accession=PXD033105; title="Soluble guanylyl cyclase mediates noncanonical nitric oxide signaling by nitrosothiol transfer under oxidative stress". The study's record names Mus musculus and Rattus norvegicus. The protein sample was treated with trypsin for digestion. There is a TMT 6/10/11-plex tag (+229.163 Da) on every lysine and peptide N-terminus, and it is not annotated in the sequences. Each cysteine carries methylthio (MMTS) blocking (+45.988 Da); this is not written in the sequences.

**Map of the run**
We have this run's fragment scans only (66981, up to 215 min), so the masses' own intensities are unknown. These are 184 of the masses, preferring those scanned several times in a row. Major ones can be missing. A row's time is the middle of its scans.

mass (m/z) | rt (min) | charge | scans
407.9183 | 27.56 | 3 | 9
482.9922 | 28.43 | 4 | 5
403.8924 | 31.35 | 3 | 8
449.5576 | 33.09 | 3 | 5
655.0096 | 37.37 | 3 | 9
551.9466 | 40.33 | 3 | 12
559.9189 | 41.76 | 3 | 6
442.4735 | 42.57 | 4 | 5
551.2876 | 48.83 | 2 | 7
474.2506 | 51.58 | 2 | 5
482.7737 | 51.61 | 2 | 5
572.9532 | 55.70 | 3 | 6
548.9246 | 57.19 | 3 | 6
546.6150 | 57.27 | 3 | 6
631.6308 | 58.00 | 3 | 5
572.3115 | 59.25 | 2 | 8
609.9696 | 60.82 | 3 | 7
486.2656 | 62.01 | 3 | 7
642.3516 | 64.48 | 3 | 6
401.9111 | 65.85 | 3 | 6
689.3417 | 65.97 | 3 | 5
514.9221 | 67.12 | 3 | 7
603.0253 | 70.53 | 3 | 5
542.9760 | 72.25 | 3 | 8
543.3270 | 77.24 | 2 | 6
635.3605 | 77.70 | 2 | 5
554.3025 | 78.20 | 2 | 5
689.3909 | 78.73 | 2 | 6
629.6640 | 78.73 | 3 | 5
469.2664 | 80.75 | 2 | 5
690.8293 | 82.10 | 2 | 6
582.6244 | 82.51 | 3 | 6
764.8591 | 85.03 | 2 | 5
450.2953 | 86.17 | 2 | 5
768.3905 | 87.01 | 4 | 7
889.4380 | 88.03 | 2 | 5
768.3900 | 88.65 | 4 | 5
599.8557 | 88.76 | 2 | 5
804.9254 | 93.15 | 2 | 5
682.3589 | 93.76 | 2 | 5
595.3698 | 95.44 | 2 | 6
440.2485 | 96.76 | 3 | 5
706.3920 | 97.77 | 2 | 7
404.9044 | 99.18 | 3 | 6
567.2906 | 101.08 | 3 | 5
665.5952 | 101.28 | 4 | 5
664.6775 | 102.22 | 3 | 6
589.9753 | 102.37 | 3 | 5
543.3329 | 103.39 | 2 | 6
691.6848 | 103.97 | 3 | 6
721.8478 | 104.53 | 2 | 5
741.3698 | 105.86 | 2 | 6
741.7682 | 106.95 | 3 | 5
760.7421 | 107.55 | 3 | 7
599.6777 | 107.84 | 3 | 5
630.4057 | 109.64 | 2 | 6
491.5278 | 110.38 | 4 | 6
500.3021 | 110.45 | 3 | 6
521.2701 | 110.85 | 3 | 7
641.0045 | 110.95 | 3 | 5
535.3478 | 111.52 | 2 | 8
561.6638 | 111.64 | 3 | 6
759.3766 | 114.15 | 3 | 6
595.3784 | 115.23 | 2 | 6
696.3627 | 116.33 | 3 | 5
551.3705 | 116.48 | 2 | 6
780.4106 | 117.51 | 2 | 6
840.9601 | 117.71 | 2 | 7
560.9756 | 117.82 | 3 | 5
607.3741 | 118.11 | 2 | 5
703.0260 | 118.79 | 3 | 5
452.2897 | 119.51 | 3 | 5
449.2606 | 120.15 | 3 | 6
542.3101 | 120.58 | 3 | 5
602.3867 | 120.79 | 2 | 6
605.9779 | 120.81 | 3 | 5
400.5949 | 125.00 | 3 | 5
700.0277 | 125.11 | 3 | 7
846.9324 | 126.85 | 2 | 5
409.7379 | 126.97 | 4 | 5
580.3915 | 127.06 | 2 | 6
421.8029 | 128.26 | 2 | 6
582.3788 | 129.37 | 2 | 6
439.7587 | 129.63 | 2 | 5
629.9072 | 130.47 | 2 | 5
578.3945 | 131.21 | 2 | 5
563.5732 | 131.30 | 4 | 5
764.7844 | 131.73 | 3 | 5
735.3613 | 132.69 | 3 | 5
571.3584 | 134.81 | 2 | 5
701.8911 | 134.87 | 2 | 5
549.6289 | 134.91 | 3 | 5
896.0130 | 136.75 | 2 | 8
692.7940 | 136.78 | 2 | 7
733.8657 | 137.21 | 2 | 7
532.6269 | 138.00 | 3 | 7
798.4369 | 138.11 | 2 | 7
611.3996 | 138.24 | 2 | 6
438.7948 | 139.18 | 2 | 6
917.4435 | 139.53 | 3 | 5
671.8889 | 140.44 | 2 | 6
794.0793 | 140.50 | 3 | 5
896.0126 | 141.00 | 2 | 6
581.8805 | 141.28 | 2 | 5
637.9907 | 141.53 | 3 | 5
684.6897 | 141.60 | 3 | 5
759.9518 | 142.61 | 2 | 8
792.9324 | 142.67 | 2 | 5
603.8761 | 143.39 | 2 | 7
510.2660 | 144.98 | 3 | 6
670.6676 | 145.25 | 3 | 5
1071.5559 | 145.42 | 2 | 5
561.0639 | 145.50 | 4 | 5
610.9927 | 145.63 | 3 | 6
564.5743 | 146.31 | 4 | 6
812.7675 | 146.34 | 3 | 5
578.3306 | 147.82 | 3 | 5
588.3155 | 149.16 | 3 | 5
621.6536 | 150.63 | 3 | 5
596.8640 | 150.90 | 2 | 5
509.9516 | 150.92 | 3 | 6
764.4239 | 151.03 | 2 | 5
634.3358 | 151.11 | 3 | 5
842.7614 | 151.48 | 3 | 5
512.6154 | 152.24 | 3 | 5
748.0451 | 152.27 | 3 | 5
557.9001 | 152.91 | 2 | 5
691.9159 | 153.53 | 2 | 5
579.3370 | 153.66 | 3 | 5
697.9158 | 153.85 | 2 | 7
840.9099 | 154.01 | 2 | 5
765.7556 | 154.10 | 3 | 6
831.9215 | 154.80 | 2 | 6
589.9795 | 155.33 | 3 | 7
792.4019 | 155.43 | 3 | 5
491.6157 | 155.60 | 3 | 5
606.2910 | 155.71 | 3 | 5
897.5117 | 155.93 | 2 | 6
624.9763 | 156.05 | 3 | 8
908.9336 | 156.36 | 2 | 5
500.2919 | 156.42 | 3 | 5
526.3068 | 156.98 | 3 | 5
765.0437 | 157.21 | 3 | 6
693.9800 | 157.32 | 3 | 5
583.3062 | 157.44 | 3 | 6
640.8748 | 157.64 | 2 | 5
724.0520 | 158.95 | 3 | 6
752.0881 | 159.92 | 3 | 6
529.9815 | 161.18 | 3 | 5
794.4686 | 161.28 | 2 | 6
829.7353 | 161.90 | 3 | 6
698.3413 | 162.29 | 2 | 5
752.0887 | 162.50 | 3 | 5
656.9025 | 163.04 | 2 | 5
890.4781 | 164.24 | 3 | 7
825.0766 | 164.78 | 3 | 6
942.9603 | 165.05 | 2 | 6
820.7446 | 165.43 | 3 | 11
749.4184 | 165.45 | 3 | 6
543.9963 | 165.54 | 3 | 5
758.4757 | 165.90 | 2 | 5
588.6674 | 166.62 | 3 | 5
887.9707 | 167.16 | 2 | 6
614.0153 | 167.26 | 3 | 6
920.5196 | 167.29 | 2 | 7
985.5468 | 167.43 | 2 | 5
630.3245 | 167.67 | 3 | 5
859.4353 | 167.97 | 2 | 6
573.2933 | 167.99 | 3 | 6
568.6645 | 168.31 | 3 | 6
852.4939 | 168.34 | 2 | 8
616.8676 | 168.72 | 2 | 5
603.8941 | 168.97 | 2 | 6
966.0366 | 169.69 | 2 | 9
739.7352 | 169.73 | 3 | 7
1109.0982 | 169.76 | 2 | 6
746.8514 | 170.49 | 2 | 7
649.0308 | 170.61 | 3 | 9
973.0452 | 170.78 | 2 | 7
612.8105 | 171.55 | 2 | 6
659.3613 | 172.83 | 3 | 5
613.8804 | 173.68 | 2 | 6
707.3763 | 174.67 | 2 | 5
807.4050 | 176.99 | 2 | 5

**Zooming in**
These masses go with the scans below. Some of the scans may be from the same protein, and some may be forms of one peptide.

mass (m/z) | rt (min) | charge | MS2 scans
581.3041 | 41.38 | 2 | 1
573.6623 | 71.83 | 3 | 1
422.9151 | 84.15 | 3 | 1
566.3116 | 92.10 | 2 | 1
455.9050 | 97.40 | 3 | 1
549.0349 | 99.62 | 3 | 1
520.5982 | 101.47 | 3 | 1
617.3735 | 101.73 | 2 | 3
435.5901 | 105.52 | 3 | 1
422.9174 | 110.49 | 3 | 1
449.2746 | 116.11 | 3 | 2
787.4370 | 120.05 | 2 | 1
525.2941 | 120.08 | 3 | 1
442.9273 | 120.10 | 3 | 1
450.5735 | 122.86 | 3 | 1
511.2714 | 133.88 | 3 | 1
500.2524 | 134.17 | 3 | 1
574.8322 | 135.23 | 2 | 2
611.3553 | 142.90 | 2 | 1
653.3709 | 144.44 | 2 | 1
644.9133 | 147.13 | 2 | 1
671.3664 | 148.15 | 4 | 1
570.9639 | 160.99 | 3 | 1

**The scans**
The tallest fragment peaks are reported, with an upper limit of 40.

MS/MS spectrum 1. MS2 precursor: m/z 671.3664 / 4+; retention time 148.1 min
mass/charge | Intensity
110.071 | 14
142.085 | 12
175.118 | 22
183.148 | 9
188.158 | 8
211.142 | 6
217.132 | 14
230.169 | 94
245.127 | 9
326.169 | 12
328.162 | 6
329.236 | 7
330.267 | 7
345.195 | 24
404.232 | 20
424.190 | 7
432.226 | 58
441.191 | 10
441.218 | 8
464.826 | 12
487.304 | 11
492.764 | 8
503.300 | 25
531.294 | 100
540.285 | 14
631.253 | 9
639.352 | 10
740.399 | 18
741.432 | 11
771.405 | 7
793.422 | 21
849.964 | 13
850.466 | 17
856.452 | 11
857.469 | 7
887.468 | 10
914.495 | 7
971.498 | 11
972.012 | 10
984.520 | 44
Possible sequences: {"DSVPLDDQEKLPFTVVHER": "99%"}
Protein: GPI-anchor transamidase component PIGS (Pigs, Q5XI31, Rattus norvegicus)
Annotation:
110.071: H immonium
175.118: y1
183.148: int. PL-CO
211.142: int. PL
217.132: int. PF-CO
230.169: intact tag
245.127: int. PF
326.169: int. PLD
345.195: b1
404.232: a2
424.190: y3-NH3
432.226: b2
441.218: y3
487.304: int. EK
492.764: y8++
503.300: a3
531.294: b3
540.285: y4
639.352: y5
740.399: y6
741.432: b5
793.422: b10++
849.964: b11++
850.466: b11++ isotope
856.452: b6
887.468: y7
984.520: y8

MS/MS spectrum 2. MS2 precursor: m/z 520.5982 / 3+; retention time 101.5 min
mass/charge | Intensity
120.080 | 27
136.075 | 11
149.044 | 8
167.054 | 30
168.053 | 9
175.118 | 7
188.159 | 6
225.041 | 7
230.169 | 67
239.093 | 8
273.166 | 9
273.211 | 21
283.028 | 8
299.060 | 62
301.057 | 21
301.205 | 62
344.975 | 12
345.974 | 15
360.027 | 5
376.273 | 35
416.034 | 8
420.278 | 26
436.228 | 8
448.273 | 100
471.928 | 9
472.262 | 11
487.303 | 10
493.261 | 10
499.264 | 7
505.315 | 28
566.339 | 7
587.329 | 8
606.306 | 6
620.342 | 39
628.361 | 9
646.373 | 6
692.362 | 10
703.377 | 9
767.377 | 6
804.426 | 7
Possible sequences: {"AFPM[Oxidation]TM[Oxidation]DEK": "99%"}
Protein: Cullin-3 (Cul3, B5DF89, Rattus norvegicus)
Annotation:
120.080: F immonium
230.169: intact tag
273.211: a1
301.205: b1
376.273: y1
420.278: a2
448.273: b2
487.303: y2-H2O
499.264: prec-CH4SO+++
505.315: y2
620.342: y3
628.361: b4-CH4SO
692.362: b4
703.377: y4-CH4SO
767.377: y4
804.426: y5-CH4SO

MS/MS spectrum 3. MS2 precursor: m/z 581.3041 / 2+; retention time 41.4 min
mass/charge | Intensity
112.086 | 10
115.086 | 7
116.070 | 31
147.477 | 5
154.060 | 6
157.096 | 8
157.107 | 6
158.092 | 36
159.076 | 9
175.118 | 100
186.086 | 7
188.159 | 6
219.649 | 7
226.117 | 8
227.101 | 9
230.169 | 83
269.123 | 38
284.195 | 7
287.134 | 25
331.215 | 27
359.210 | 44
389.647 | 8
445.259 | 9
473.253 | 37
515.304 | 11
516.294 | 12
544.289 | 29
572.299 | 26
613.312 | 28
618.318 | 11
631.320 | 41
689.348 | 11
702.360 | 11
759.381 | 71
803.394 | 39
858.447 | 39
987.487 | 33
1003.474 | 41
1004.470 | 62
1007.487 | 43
Possible sequences: {"ENASAGVER": "99%"}
Protein: Ras-related protein Rab-13 (Rab13, P35286, Rattus norvegicus)
Annotation:
112.086: R-NH3 immonium
157.096: int. GV
157.107: y1-H2O
158.092: y1-NH3
159.076: int. AS
175.118: y1
186.086: int. NA
230.169: intact tag
287.134: y2-NH3
331.215: a1
359.210: b1
445.259: a2
473.253: b2
516.294: a3
544.289: b3
572.299: prec-H2O++
613.312: b4-H2O
618.318: y6
631.320: b4
689.348: y7
702.360: b5
759.381: b6
803.394: y8
858.447: b7
987.487: b8

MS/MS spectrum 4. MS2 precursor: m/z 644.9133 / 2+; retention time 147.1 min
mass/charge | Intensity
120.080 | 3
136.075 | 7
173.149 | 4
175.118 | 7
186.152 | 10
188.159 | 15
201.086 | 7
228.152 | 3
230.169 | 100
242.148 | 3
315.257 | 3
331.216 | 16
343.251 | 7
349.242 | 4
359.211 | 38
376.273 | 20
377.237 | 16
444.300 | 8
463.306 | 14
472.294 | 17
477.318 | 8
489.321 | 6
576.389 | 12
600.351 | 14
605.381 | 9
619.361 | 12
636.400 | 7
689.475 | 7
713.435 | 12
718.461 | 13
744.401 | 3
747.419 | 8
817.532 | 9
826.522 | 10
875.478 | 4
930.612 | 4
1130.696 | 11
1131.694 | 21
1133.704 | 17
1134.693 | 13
Possible sequences: {"ELQLLSK": "99%"}
Protein: Adhesion G-protein coupled receptor G1 (Adgrg1, Q8K3V3, Rattus norvegicus)
Annotation:
230.169: intact tag
331.216: a1
359.211: b1
376.273: y1
444.300: a2
463.306: y2
472.294: b2
576.389: y3
600.351: b3
636.400: prec-NH3++
689.475: y4
713.435: b4
817.532: y5
826.522: b5
930.612: y6
Further peaks fit a co-eluting peptide: FLEQQNQVLQTK, 3+, precursor 645.37. Ions: y2 477.318, y3 605.381, b3 619.361, y4 718.461, b4 747.419, b5 875.478

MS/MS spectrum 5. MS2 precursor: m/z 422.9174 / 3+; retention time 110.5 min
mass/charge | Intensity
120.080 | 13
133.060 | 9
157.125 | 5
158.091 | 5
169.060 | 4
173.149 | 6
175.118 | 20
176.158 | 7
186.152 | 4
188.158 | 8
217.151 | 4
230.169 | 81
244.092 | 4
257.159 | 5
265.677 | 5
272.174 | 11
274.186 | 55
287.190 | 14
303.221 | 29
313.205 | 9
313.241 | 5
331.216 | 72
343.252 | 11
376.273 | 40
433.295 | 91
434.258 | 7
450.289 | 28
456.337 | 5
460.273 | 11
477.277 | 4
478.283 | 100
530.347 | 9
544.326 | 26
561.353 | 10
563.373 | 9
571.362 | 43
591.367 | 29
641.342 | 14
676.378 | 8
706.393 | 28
Possible sequences: {"TFIDQGK": "99%"}
Protein: GTP:AMP phosphotransferase AK3, mitochondrial (Ak3, Q9WTP7, Mus musculus)
Annotation:
120.080: F immonium
217.151: y2++
230.169: intact tag
244.092: int. DQ
303.221: a1
331.216: b1
376.273: y1
433.295: y2
450.289: a2
460.273: b2-H2O
478.283: b2
544.326: y3-NH3
561.353: y3
563.373: a3
591.367: b3
676.378: y4
706.393: b4

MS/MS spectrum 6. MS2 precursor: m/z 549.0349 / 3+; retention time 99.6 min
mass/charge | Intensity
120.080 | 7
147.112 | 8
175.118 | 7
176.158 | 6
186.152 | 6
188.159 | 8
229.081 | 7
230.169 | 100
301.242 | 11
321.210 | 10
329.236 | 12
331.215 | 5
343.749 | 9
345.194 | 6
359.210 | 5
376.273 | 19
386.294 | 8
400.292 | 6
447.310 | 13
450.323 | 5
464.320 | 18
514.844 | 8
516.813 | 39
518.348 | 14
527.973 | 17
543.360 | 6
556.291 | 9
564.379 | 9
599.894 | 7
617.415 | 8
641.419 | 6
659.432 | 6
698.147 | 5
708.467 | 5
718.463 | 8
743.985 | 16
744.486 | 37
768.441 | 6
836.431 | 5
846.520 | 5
Possible sequences: {"VKIQTVAAK": "99%"}
Protein: Cullin-3 (Cul3, B5DF89, Rattus norvegicus)
Annotation:
230.169: intact tag
301.242: a1
329.236: b1
343.749: b2++
376.273: y1
400.292: b3++
447.310: y2
464.320: b4++
514.844: b5++
518.348: y3
543.360: prec-NH3+++
564.379: b6++
599.894: b7++
617.415: y4
718.463: y5
846.520: y6

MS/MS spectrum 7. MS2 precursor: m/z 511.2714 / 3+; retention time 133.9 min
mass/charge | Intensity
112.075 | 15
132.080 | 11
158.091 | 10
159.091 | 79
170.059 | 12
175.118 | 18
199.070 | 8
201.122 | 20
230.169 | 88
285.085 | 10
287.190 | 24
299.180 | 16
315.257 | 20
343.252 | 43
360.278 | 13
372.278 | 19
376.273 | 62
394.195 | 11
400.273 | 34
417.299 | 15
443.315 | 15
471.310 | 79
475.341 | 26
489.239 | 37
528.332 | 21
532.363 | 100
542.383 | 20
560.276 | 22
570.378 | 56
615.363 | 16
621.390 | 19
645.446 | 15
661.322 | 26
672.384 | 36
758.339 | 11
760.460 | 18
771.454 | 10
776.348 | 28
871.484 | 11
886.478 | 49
Possible sequences: {"LQVWDTAGQER": "99%"}
Protein: Ras-related protein Rab-13 (Rab13, P35286, Rattus norvegicus)
Annotation:
158.091: y1-NH3
159.091: W immonium
175.118: y1
230.169: intact tag
315.257: a1
343.252: b1
443.315: a2
471.310: b2
489.239: y4
542.383: a3
560.276: y5
570.378: b3
661.322: y6
758.339: y7-H2O
776.348: y7
871.484: b5
Further peaks fit a co-eluting peptide: GLQSGVDIGVK, 3+, precursor 510.98. Ions: y1 376.273, b2 400.273, y2 475.341, b3 528.332, y3 532.363, b4 615.363, y4 645.446, b5 672.384, b6 771.454, b7 886.478

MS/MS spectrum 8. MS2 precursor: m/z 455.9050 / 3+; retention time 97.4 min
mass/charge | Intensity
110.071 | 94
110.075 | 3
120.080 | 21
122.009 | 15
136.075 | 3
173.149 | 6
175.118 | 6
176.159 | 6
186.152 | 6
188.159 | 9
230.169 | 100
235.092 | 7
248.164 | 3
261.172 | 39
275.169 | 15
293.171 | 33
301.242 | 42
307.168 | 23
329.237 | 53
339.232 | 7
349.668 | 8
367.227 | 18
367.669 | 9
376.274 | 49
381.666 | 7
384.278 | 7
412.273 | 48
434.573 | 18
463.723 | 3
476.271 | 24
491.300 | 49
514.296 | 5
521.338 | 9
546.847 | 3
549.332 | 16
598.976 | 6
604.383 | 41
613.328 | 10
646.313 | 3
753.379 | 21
Possible sequences: {"VM[Oxidation]HCLDK": "99%"}
Protein: Cullin-3 (Cul3, B5DF89, Rattus norvegicus)
Annotation:
110.071: H immonium
230.169: intact tag
301.242: a1
307.168: b3++
329.237: b1
376.274: y1
381.666: b4++
412.273: b2-CH4SO
434.573: prec-CH4SO+++
476.271: b2
491.300: y2
549.332: b3-CH4SO
604.383: y3
613.328: b3
753.379: y4

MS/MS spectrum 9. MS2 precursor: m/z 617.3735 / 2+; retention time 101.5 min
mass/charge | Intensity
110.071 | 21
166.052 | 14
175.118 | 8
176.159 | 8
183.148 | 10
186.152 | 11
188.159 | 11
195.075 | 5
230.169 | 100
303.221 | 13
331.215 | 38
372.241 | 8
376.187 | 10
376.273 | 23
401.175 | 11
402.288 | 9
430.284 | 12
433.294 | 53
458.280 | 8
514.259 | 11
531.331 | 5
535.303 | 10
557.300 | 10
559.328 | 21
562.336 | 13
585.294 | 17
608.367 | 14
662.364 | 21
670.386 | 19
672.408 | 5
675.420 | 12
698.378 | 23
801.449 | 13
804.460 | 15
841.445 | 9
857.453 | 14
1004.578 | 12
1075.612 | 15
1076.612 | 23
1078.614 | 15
Possible sequences: {"TVEIEGK": "99%"}
Protein: Ras-related protein Rab-13 (Rab13, P35286, Rattus norvegicus)
Annotation:
230.169: intact tag
303.221: a1
331.215: b1
376.273: y1
402.288: a2
430.284: b2
433.294: y2
531.331: a3
559.328: b3
562.336: y3
608.367: prec-H2O++
672.408: b4
675.420: y4
801.449: b5
804.460: y5

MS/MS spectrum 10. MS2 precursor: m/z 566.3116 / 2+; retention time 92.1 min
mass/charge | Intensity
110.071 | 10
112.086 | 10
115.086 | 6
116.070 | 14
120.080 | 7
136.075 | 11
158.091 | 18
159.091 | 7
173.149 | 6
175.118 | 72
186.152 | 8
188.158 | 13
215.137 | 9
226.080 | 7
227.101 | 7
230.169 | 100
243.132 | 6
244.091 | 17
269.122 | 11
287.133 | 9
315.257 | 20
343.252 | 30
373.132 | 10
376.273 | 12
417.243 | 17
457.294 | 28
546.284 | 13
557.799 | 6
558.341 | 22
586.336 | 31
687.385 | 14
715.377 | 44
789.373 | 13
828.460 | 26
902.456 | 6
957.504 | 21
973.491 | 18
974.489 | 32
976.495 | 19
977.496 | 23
Possible sequences: {"INEEIER": "50%", "LNEELER": "50%"}
I/L variants: identical fragment masses.
Protein: Cullin-3 (Cul3, B5DF89, Rattus norvegicus) (or a close relative)
Annotation for the leading candidate:
112.086: R-NH3 immonium
158.091: y1-NH3
175.118: y1
215.137: int. EI-CO
226.080: int. NE-H2O
230.169: intact tag
243.132: int. EI
244.091: int. NE
287.133: y2-NH3
315.257: a1
343.252: b1
373.132: int. NEE
417.243: y3
457.294: b2
546.284: y4
557.799: prec-NH3++
558.341: a3
586.336: b3
687.385: a4
715.377: b4
789.373: y6
828.460: b5
957.504: b6

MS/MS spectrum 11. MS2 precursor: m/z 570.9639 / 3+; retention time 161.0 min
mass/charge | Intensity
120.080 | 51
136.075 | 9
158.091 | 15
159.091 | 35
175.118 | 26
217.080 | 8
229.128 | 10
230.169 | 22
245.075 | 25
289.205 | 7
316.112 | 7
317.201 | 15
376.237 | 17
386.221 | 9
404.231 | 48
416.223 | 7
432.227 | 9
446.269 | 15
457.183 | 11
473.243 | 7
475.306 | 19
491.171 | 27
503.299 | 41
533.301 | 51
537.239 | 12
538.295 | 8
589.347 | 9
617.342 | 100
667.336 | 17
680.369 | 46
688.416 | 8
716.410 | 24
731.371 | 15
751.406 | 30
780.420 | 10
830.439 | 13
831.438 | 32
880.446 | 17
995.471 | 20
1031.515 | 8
Possible sequences: {"SSVNVDEAFSSLAR": "99%"}
Protein: Ras-related protein Rab-13 (Rab13, P35286, Rattus norvegicus)
Annotation:
120.080: F immonium
158.091: y1-NH3
175.118: y1
217.080: int. DE-CO
229.128: y2-NH3
230.169: intact tag
245.075: int. DE
289.205: a1
316.112: int. DEA
317.201: b1
376.237: a2
386.221: b2-H2O
404.231: b2
446.269: y4
475.306: a3
503.299: b3
533.301: y5
589.347: a4
617.342: b4
680.369: y6
688.416: a5
716.410: b5
751.406: y7
831.438: b6
880.446: y8
995.471: y9
1031.515: b8

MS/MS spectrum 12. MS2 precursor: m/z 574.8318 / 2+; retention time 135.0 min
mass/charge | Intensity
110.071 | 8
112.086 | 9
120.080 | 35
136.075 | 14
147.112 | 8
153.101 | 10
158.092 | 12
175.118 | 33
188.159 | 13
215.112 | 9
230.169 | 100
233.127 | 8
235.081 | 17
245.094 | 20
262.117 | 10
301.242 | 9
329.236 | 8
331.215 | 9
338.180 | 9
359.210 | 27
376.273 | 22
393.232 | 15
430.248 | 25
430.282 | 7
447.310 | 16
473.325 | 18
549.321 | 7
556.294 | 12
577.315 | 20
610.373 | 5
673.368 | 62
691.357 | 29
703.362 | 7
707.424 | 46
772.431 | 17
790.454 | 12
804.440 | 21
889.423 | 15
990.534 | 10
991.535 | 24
Possible sequences: {"EAFNIIGR": "99%"}
Protein: GPI-anchor transamidase component PIGS (Pigs, Q5XI31, Rattus norvegicus)
Annotation:
112.086: R-NH3 immonium
120.080: F immonium
158.092: y1-NH3
175.118: y1
215.112: y2-NH3
230.169: intact tag
331.215: a1
359.210: b1
430.248: b2
549.321: a3
577.315: b3
691.357: b4
790.454: y7
804.440: b5

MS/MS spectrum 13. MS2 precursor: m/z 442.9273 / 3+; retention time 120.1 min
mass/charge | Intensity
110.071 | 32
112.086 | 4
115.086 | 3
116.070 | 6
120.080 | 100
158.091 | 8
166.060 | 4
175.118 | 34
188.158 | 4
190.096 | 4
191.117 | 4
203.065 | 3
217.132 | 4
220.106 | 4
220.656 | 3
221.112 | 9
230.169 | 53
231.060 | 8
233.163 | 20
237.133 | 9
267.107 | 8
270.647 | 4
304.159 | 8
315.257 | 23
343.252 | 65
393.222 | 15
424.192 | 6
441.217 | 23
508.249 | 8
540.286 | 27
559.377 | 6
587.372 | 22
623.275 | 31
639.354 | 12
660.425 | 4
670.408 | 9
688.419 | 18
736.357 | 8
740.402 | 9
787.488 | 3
Against scan 1, the neutral mass is about 1355.68 Da lighter. Shared peaks include scan 1's y1, y3, y4, y5 and y6.
Possible sequences: {"LPFTVVHER": "99%"}
Protein: GPI-anchor transamidase component PIGS (Pigs, Q5XI31, Rattus norvegicus)
Annotation:
110.071: H immonium
112.086: R-NH3 immonium
120.080: F immonium
158.091: y1-NH3
175.118: y1
221.112: y3++
230.169: intact tag
237.133: int. VH
267.107: int. HE
270.647: y4++
304.159: y2
315.257: a1
343.252: b1
424.192: y3-NH3
441.217: y3
540.286: y4
559.377: a3
587.372: b3
639.354: y5
660.425: a4
670.408: b4-H2O
688.419: b4
740.402: y6
787.488: b5

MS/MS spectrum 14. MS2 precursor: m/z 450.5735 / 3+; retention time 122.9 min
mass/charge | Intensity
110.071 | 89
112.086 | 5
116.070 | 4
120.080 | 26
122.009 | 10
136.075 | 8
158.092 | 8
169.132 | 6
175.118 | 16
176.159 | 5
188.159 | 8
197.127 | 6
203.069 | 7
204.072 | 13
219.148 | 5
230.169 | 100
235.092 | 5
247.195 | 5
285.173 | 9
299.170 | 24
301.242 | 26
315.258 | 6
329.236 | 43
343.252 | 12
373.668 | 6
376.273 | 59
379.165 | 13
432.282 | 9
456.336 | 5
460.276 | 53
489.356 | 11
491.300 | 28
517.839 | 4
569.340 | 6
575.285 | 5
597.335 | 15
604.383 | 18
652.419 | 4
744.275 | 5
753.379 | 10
Relative to scan 8, this peptide measures about 15.99 Da lighter. The peaks in common include scan 8's b1, y1, y2, y3 and y4. Shifted by that mass, divided by the ion's charge: that scan's b2 to 460.276, b3 to 597.335, b3++ to 299.170, b4++ to 373.668.
Possible sequences: {"VMHCLDK": "99%"}
Protein: Cullin-3 (Cul3, B5DF89, Rattus norvegicus)
Annotation:
110.071: H immonium
230.169: intact tag
299.170: b3++
301.242: a1
329.236: b1
373.668: b4++
376.273: y1
432.282: a2
460.276: b2
491.300: y2
569.340: a3
597.335: b3
604.383: y3
753.379: y4

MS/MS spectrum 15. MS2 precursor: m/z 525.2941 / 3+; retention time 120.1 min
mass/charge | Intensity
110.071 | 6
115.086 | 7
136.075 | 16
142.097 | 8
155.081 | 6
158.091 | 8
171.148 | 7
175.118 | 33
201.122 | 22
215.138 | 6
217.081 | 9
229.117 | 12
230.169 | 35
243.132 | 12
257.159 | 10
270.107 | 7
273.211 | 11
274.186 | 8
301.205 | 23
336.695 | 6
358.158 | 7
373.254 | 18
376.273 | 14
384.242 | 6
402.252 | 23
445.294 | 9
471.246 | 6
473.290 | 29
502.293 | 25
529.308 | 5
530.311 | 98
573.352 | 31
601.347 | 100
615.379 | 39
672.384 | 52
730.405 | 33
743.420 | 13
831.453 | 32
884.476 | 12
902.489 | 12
Possible sequences: {"ATAGAAATDLEVVR": "99%"}
Protein: GPI-anchor transamidase component PIGS (Pigs, Q5XI31, Rattus norvegicus)
Annotation:
158.091: y1-NH3
175.118: y1
201.122: int. DL-CO
215.138: int. LE-CO
217.081: int. TD
229.117: int. DL
230.169: intact tag
243.132: int. LE
257.159: y2-NH3
273.211: a1
274.186: y2
301.205: b1
358.158: int. DLE
373.254: y3
384.242: b2-H2O
402.252: b2
445.294: a3
473.290: b3
502.293: y4
530.311: b4
573.352: a5
601.347: b5
615.379: y5
672.384: b6
730.405: y6
743.420: b7
831.453: y7
884.476: y8-H2O
902.489: y8

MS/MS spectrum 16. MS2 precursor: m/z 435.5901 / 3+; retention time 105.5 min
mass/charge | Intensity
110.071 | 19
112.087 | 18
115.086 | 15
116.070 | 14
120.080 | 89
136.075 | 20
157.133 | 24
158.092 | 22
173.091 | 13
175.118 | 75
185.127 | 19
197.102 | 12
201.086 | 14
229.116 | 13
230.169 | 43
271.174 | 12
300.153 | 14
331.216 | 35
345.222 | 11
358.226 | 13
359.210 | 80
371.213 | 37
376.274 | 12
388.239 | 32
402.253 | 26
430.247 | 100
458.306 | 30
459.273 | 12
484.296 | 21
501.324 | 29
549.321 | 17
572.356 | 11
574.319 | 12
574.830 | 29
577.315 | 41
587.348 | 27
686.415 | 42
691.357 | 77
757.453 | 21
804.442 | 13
Against scan 12, this peptide measures about 156.10 Da heavier. Recurring here: that scan's b1, b2, b3, b4, b5 and y1.
Possible sequences: {"EAFNIIGRR": "99%"}
Protein: GPI-anchor transamidase component PIGS (Pigs, Q5XI31, Rattus norvegicus)
Annotation:
112.087: R-NH3 immonium
120.080: F immonium
158.092: y1-NH3
175.118: y1
230.169: intact tag
331.216: y2
359.210: b1
371.213: y3-NH3
388.239: y3
402.253: a2
430.247: b2
484.296: y4-NH3
501.324: y4
549.321: a3
577.315: b3
691.357: b4
804.442: b5

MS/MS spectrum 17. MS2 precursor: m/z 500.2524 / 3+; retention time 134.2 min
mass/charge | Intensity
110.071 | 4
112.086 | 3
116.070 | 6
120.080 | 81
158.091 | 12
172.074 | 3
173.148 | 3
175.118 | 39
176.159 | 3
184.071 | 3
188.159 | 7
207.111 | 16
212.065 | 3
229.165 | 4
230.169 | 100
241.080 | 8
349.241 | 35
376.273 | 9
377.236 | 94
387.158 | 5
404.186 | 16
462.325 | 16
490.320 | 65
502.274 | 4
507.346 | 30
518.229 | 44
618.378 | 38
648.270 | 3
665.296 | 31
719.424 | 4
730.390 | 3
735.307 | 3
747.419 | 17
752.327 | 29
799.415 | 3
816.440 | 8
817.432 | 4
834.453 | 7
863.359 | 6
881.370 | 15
Possible sequences: {"FLQESFNNDR": "99%"}
Protein: Cullin-3 (Cul3, B5DF89, Rattus norvegicus)
Annotation:
112.086: R-NH3 immonium
120.080: F immonium
158.091: y1-NH3
175.118: y1
230.169: intact tag
349.241: a1
377.236: b1
387.158: y3-NH3
404.186: y3
462.325: a2
490.320: b2
518.229: y4
618.378: b3
648.270: y5-NH3
665.296: y5
719.424: a4
730.390: b4-NH3
735.307: y6-NH3
747.419: b4
752.327: y6
816.440: b5-H2O
817.432: b5-NH3
834.453: b5
863.359: y7-H2O
881.370: y7

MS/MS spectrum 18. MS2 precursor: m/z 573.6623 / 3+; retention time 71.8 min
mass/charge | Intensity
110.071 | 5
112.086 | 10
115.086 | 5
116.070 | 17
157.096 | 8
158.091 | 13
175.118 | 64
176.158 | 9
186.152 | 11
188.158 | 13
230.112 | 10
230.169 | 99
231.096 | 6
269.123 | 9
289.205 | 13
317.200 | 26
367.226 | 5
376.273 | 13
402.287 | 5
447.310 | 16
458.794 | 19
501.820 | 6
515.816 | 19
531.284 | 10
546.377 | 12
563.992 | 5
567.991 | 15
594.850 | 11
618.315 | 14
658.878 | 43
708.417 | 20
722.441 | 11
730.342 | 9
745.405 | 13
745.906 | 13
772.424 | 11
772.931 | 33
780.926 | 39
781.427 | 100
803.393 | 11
Against scan 3, the neutral mass is about 557.37 Da heavier. Shared peaks include that scan's y1, y6 and y8.
Possible sequences: {"SIKENASAGVER": "99%"}
Protein: Ras-related protein Rab-13 (Rab13, P35286, Rattus norvegicus)
Annotation:
112.086: R-NH3 immonium
157.096: int. GV
158.091: y1-NH3
175.118: y1
230.112: int. ASA
230.169: intact tag
289.205: a1
317.200: b1
402.287: a2
458.794: b4++
515.816: b5++
531.284: y5
567.991: prec-NH3+++
594.850: b7++
618.315: y6
658.878: b9++
708.417: b10++
772.931: b11++
803.393: y8

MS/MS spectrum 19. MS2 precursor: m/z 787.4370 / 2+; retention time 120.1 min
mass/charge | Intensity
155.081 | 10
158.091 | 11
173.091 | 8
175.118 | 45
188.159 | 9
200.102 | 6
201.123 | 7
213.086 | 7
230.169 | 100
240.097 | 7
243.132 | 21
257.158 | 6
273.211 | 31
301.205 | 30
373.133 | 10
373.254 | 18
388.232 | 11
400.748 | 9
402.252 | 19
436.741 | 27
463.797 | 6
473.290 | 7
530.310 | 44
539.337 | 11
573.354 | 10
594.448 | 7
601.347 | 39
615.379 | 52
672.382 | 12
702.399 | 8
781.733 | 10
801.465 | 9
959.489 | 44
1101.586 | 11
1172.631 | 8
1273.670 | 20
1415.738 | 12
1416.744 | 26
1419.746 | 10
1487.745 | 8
Same neutral mass as scan 15, at another charge and at about the same time. Shared peaks include that scan's b2, b3, b4, b5, b6, y1, y3 and y5.
Possible sequences: {"ATAGAAATDLEVVR": "99%"}
Protein: GPI-anchor transamidase component PIGS (Pigs, Q5XI31, Rattus norvegicus)
Annotation:
155.081: int. TA-H2O
158.091: y1-NH3
173.091: int. TA
175.118: y1
200.102: int. AGA
230.169: intact tag
243.132: int. LE
257.158: y2-NH3
273.211: a1
301.205: b1
373.254: y3
402.252: b2
473.290: b3
530.310: b4
573.354: a5
601.347: b5
615.379: y5
672.382: b6
959.489: b9
1101.586: y11
1172.631: y12
1273.670: y13

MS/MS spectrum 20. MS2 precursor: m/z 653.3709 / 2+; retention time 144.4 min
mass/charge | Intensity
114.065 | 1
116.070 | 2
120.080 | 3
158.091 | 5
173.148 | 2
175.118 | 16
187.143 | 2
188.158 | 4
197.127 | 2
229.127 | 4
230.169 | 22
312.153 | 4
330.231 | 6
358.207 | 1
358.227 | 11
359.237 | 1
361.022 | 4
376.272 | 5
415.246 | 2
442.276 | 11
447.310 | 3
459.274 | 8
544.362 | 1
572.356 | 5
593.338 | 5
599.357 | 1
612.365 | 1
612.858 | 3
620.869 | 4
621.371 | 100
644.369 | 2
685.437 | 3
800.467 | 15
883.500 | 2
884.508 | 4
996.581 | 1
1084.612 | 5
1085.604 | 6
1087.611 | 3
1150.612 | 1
Possible sequences: {"QTLLDM[Oxidation]IAR": "99%"}
Protein: Cullin-3 (Cul3, B5DF89, Rattus norvegicus)
Annotation:
158.091: y1-NH3
175.118: y1
229.127: y2-NH3
230.169: intact tag
330.231: a1
358.227: b1
359.237: y3
442.276: y4-CH4SO
459.274: b2
544.362: a3
572.356: b3
621.371: prec-CH4SO++
644.369: prec-H2O++
685.437: b4
800.467: b5
883.500: b6-CH4SO
996.581: b7-CH4SO

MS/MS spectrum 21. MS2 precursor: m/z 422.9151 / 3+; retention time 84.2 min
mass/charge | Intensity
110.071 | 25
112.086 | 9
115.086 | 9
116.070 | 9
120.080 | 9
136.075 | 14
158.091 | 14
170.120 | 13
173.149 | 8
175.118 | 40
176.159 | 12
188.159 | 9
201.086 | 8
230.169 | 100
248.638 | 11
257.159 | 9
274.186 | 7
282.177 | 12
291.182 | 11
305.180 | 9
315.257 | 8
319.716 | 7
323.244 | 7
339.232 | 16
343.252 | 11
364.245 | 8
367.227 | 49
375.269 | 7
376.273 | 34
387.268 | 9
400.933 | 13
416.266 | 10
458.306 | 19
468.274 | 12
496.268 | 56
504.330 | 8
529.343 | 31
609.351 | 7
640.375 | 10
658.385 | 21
Possible sequences: {"HEIEAAIVR": "99%"}
Protein: Cullin-3 (Cul3, B5DF89, Rattus norvegicus)
Annotation:
110.071: H immonium
112.086: R-NH3 immonium
158.091: y1-NH3
175.118: y1
201.086: int. EA
230.169: intact tag
248.638: b2++
257.159: y2-NH3
274.186: y2
305.180: b3++
339.232: a1
367.227: b1
387.268: y3
458.306: y4
468.274: a2
496.268: b2
529.343: y5
609.351: b3
640.375: y6-H2O
658.385: y6

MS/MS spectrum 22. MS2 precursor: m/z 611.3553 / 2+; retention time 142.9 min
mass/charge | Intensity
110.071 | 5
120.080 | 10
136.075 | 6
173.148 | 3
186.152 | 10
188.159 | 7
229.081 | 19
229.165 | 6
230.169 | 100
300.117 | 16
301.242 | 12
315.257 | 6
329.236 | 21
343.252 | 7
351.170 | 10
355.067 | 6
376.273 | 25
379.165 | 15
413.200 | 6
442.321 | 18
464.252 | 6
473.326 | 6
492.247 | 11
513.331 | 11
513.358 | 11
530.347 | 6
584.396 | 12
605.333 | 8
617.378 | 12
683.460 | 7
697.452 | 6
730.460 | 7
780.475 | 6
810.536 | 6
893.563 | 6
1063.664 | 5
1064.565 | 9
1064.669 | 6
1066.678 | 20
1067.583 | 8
Possible sequences: {"CLLSGPK": "99%"}
Protein: GPI-anchor transamidase component PIGS (Pigs, Q5XI31, Rattus norvegicus)
Annotation:
230.169: intact tag
351.170: a1
376.273: y1
379.165: b1
464.252: a2
473.326: y2
492.247: b2
530.347: y3
605.333: b3
617.378: y4
730.460: y5

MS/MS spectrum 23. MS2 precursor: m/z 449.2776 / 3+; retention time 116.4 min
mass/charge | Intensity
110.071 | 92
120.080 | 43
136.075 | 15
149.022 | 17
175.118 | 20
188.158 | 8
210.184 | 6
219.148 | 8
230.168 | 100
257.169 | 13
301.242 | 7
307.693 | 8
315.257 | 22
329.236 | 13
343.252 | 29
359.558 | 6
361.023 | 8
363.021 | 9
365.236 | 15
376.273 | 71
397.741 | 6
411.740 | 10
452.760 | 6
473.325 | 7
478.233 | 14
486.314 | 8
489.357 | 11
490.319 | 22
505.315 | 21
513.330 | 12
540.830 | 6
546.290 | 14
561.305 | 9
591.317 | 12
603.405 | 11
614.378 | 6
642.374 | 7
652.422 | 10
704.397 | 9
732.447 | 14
Possible sequences: {"IFLETHK": "99%"}
Protein: GPI-anchor transamidase component PIGS (Pigs, Q5XI31, Rattus norvegicus)
Annotation:
110.071: H immonium
120.080: F immonium
230.168: intact tag
257.169: y2++
307.693: y3++
315.257: a1
343.252: b1
376.273: y1
490.319: b2
513.330: y2
603.405: b3
614.378: y3
732.447: b4

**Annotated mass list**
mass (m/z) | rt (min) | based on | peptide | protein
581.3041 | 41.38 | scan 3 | ENASAGVER | Rab13
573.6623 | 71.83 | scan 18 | SIKENASAGVER | Rab13
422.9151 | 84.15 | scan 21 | HEIEAAIVR | Cul3
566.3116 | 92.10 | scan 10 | INEEIER (I or L uncertain) | Cul3 (or a close relative)
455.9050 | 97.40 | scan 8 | VM[Oxidation]HCLDK | Cul3
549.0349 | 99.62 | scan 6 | VKIQTVAAK | Cul3
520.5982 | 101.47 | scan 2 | AFPM[Oxidation]TM[Oxidation]DEK | Cul3
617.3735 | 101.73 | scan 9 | TVEIEGK | Rab13
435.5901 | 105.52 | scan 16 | EAFNIIGRR | Pigs
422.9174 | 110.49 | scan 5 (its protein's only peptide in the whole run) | TFIDQGK | Ak3 (rests on one peptide)
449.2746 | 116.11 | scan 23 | IFLETHK | Pigs
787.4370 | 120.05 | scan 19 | ATAGAAATDLEVVR | Pigs
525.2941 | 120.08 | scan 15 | ATAGAAATDLEVVR | Pigs
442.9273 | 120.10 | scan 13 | LPFTVVHER | Pigs
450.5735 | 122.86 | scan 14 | VMHCLDK | Cul3
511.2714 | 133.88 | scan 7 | LQVWDTAGQER | Rab13
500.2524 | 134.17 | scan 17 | FLQESFNNDR | Cul3
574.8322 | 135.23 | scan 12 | EAFNIIGR | Pigs
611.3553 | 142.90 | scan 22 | CLLSGPK | Pigs
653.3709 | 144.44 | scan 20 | QTLLDM[Oxidation]IAR | Cul3
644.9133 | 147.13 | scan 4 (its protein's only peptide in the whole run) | ELQLLSK | Adgrg1 (rests on one peptide)
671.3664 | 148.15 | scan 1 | DSVPLDDQEKLPFTVVHER | Pigs
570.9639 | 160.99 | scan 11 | SSVNVDEAFSSLAR | Rab13

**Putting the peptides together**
- Scans 1, 12, 13, 15, 16, 19, 22 and 23: 7 peptides of GPI-anchor transamidase component PIGS (Pigs, Q5XI31, Rattus norvegicus). These scans cover residues 2-15, 72-90, 177-185, 408-414 and 540-546 of its 555 residues.
- Scans 2, 6, 8, 10, 14, 17, 20 and 21: 7 peptides of Cullin-3 (Cul3, B5DF89, Rattus norvegicus). These scans cover residues 20-28, 163-171, 241-254, 355-364, 672-680 and 701-709 of its 768 residues. 1 of the peptides could also come from a close relative.
- Scans 3, 7, 9, 11 and 18: 5 peptides of Ras-related protein Rab-13 (Rab13, P35286, Rattus norvegicus). These scans cover residues 49-55, 59-69, 105-116 and 154-167 of its 203 residues.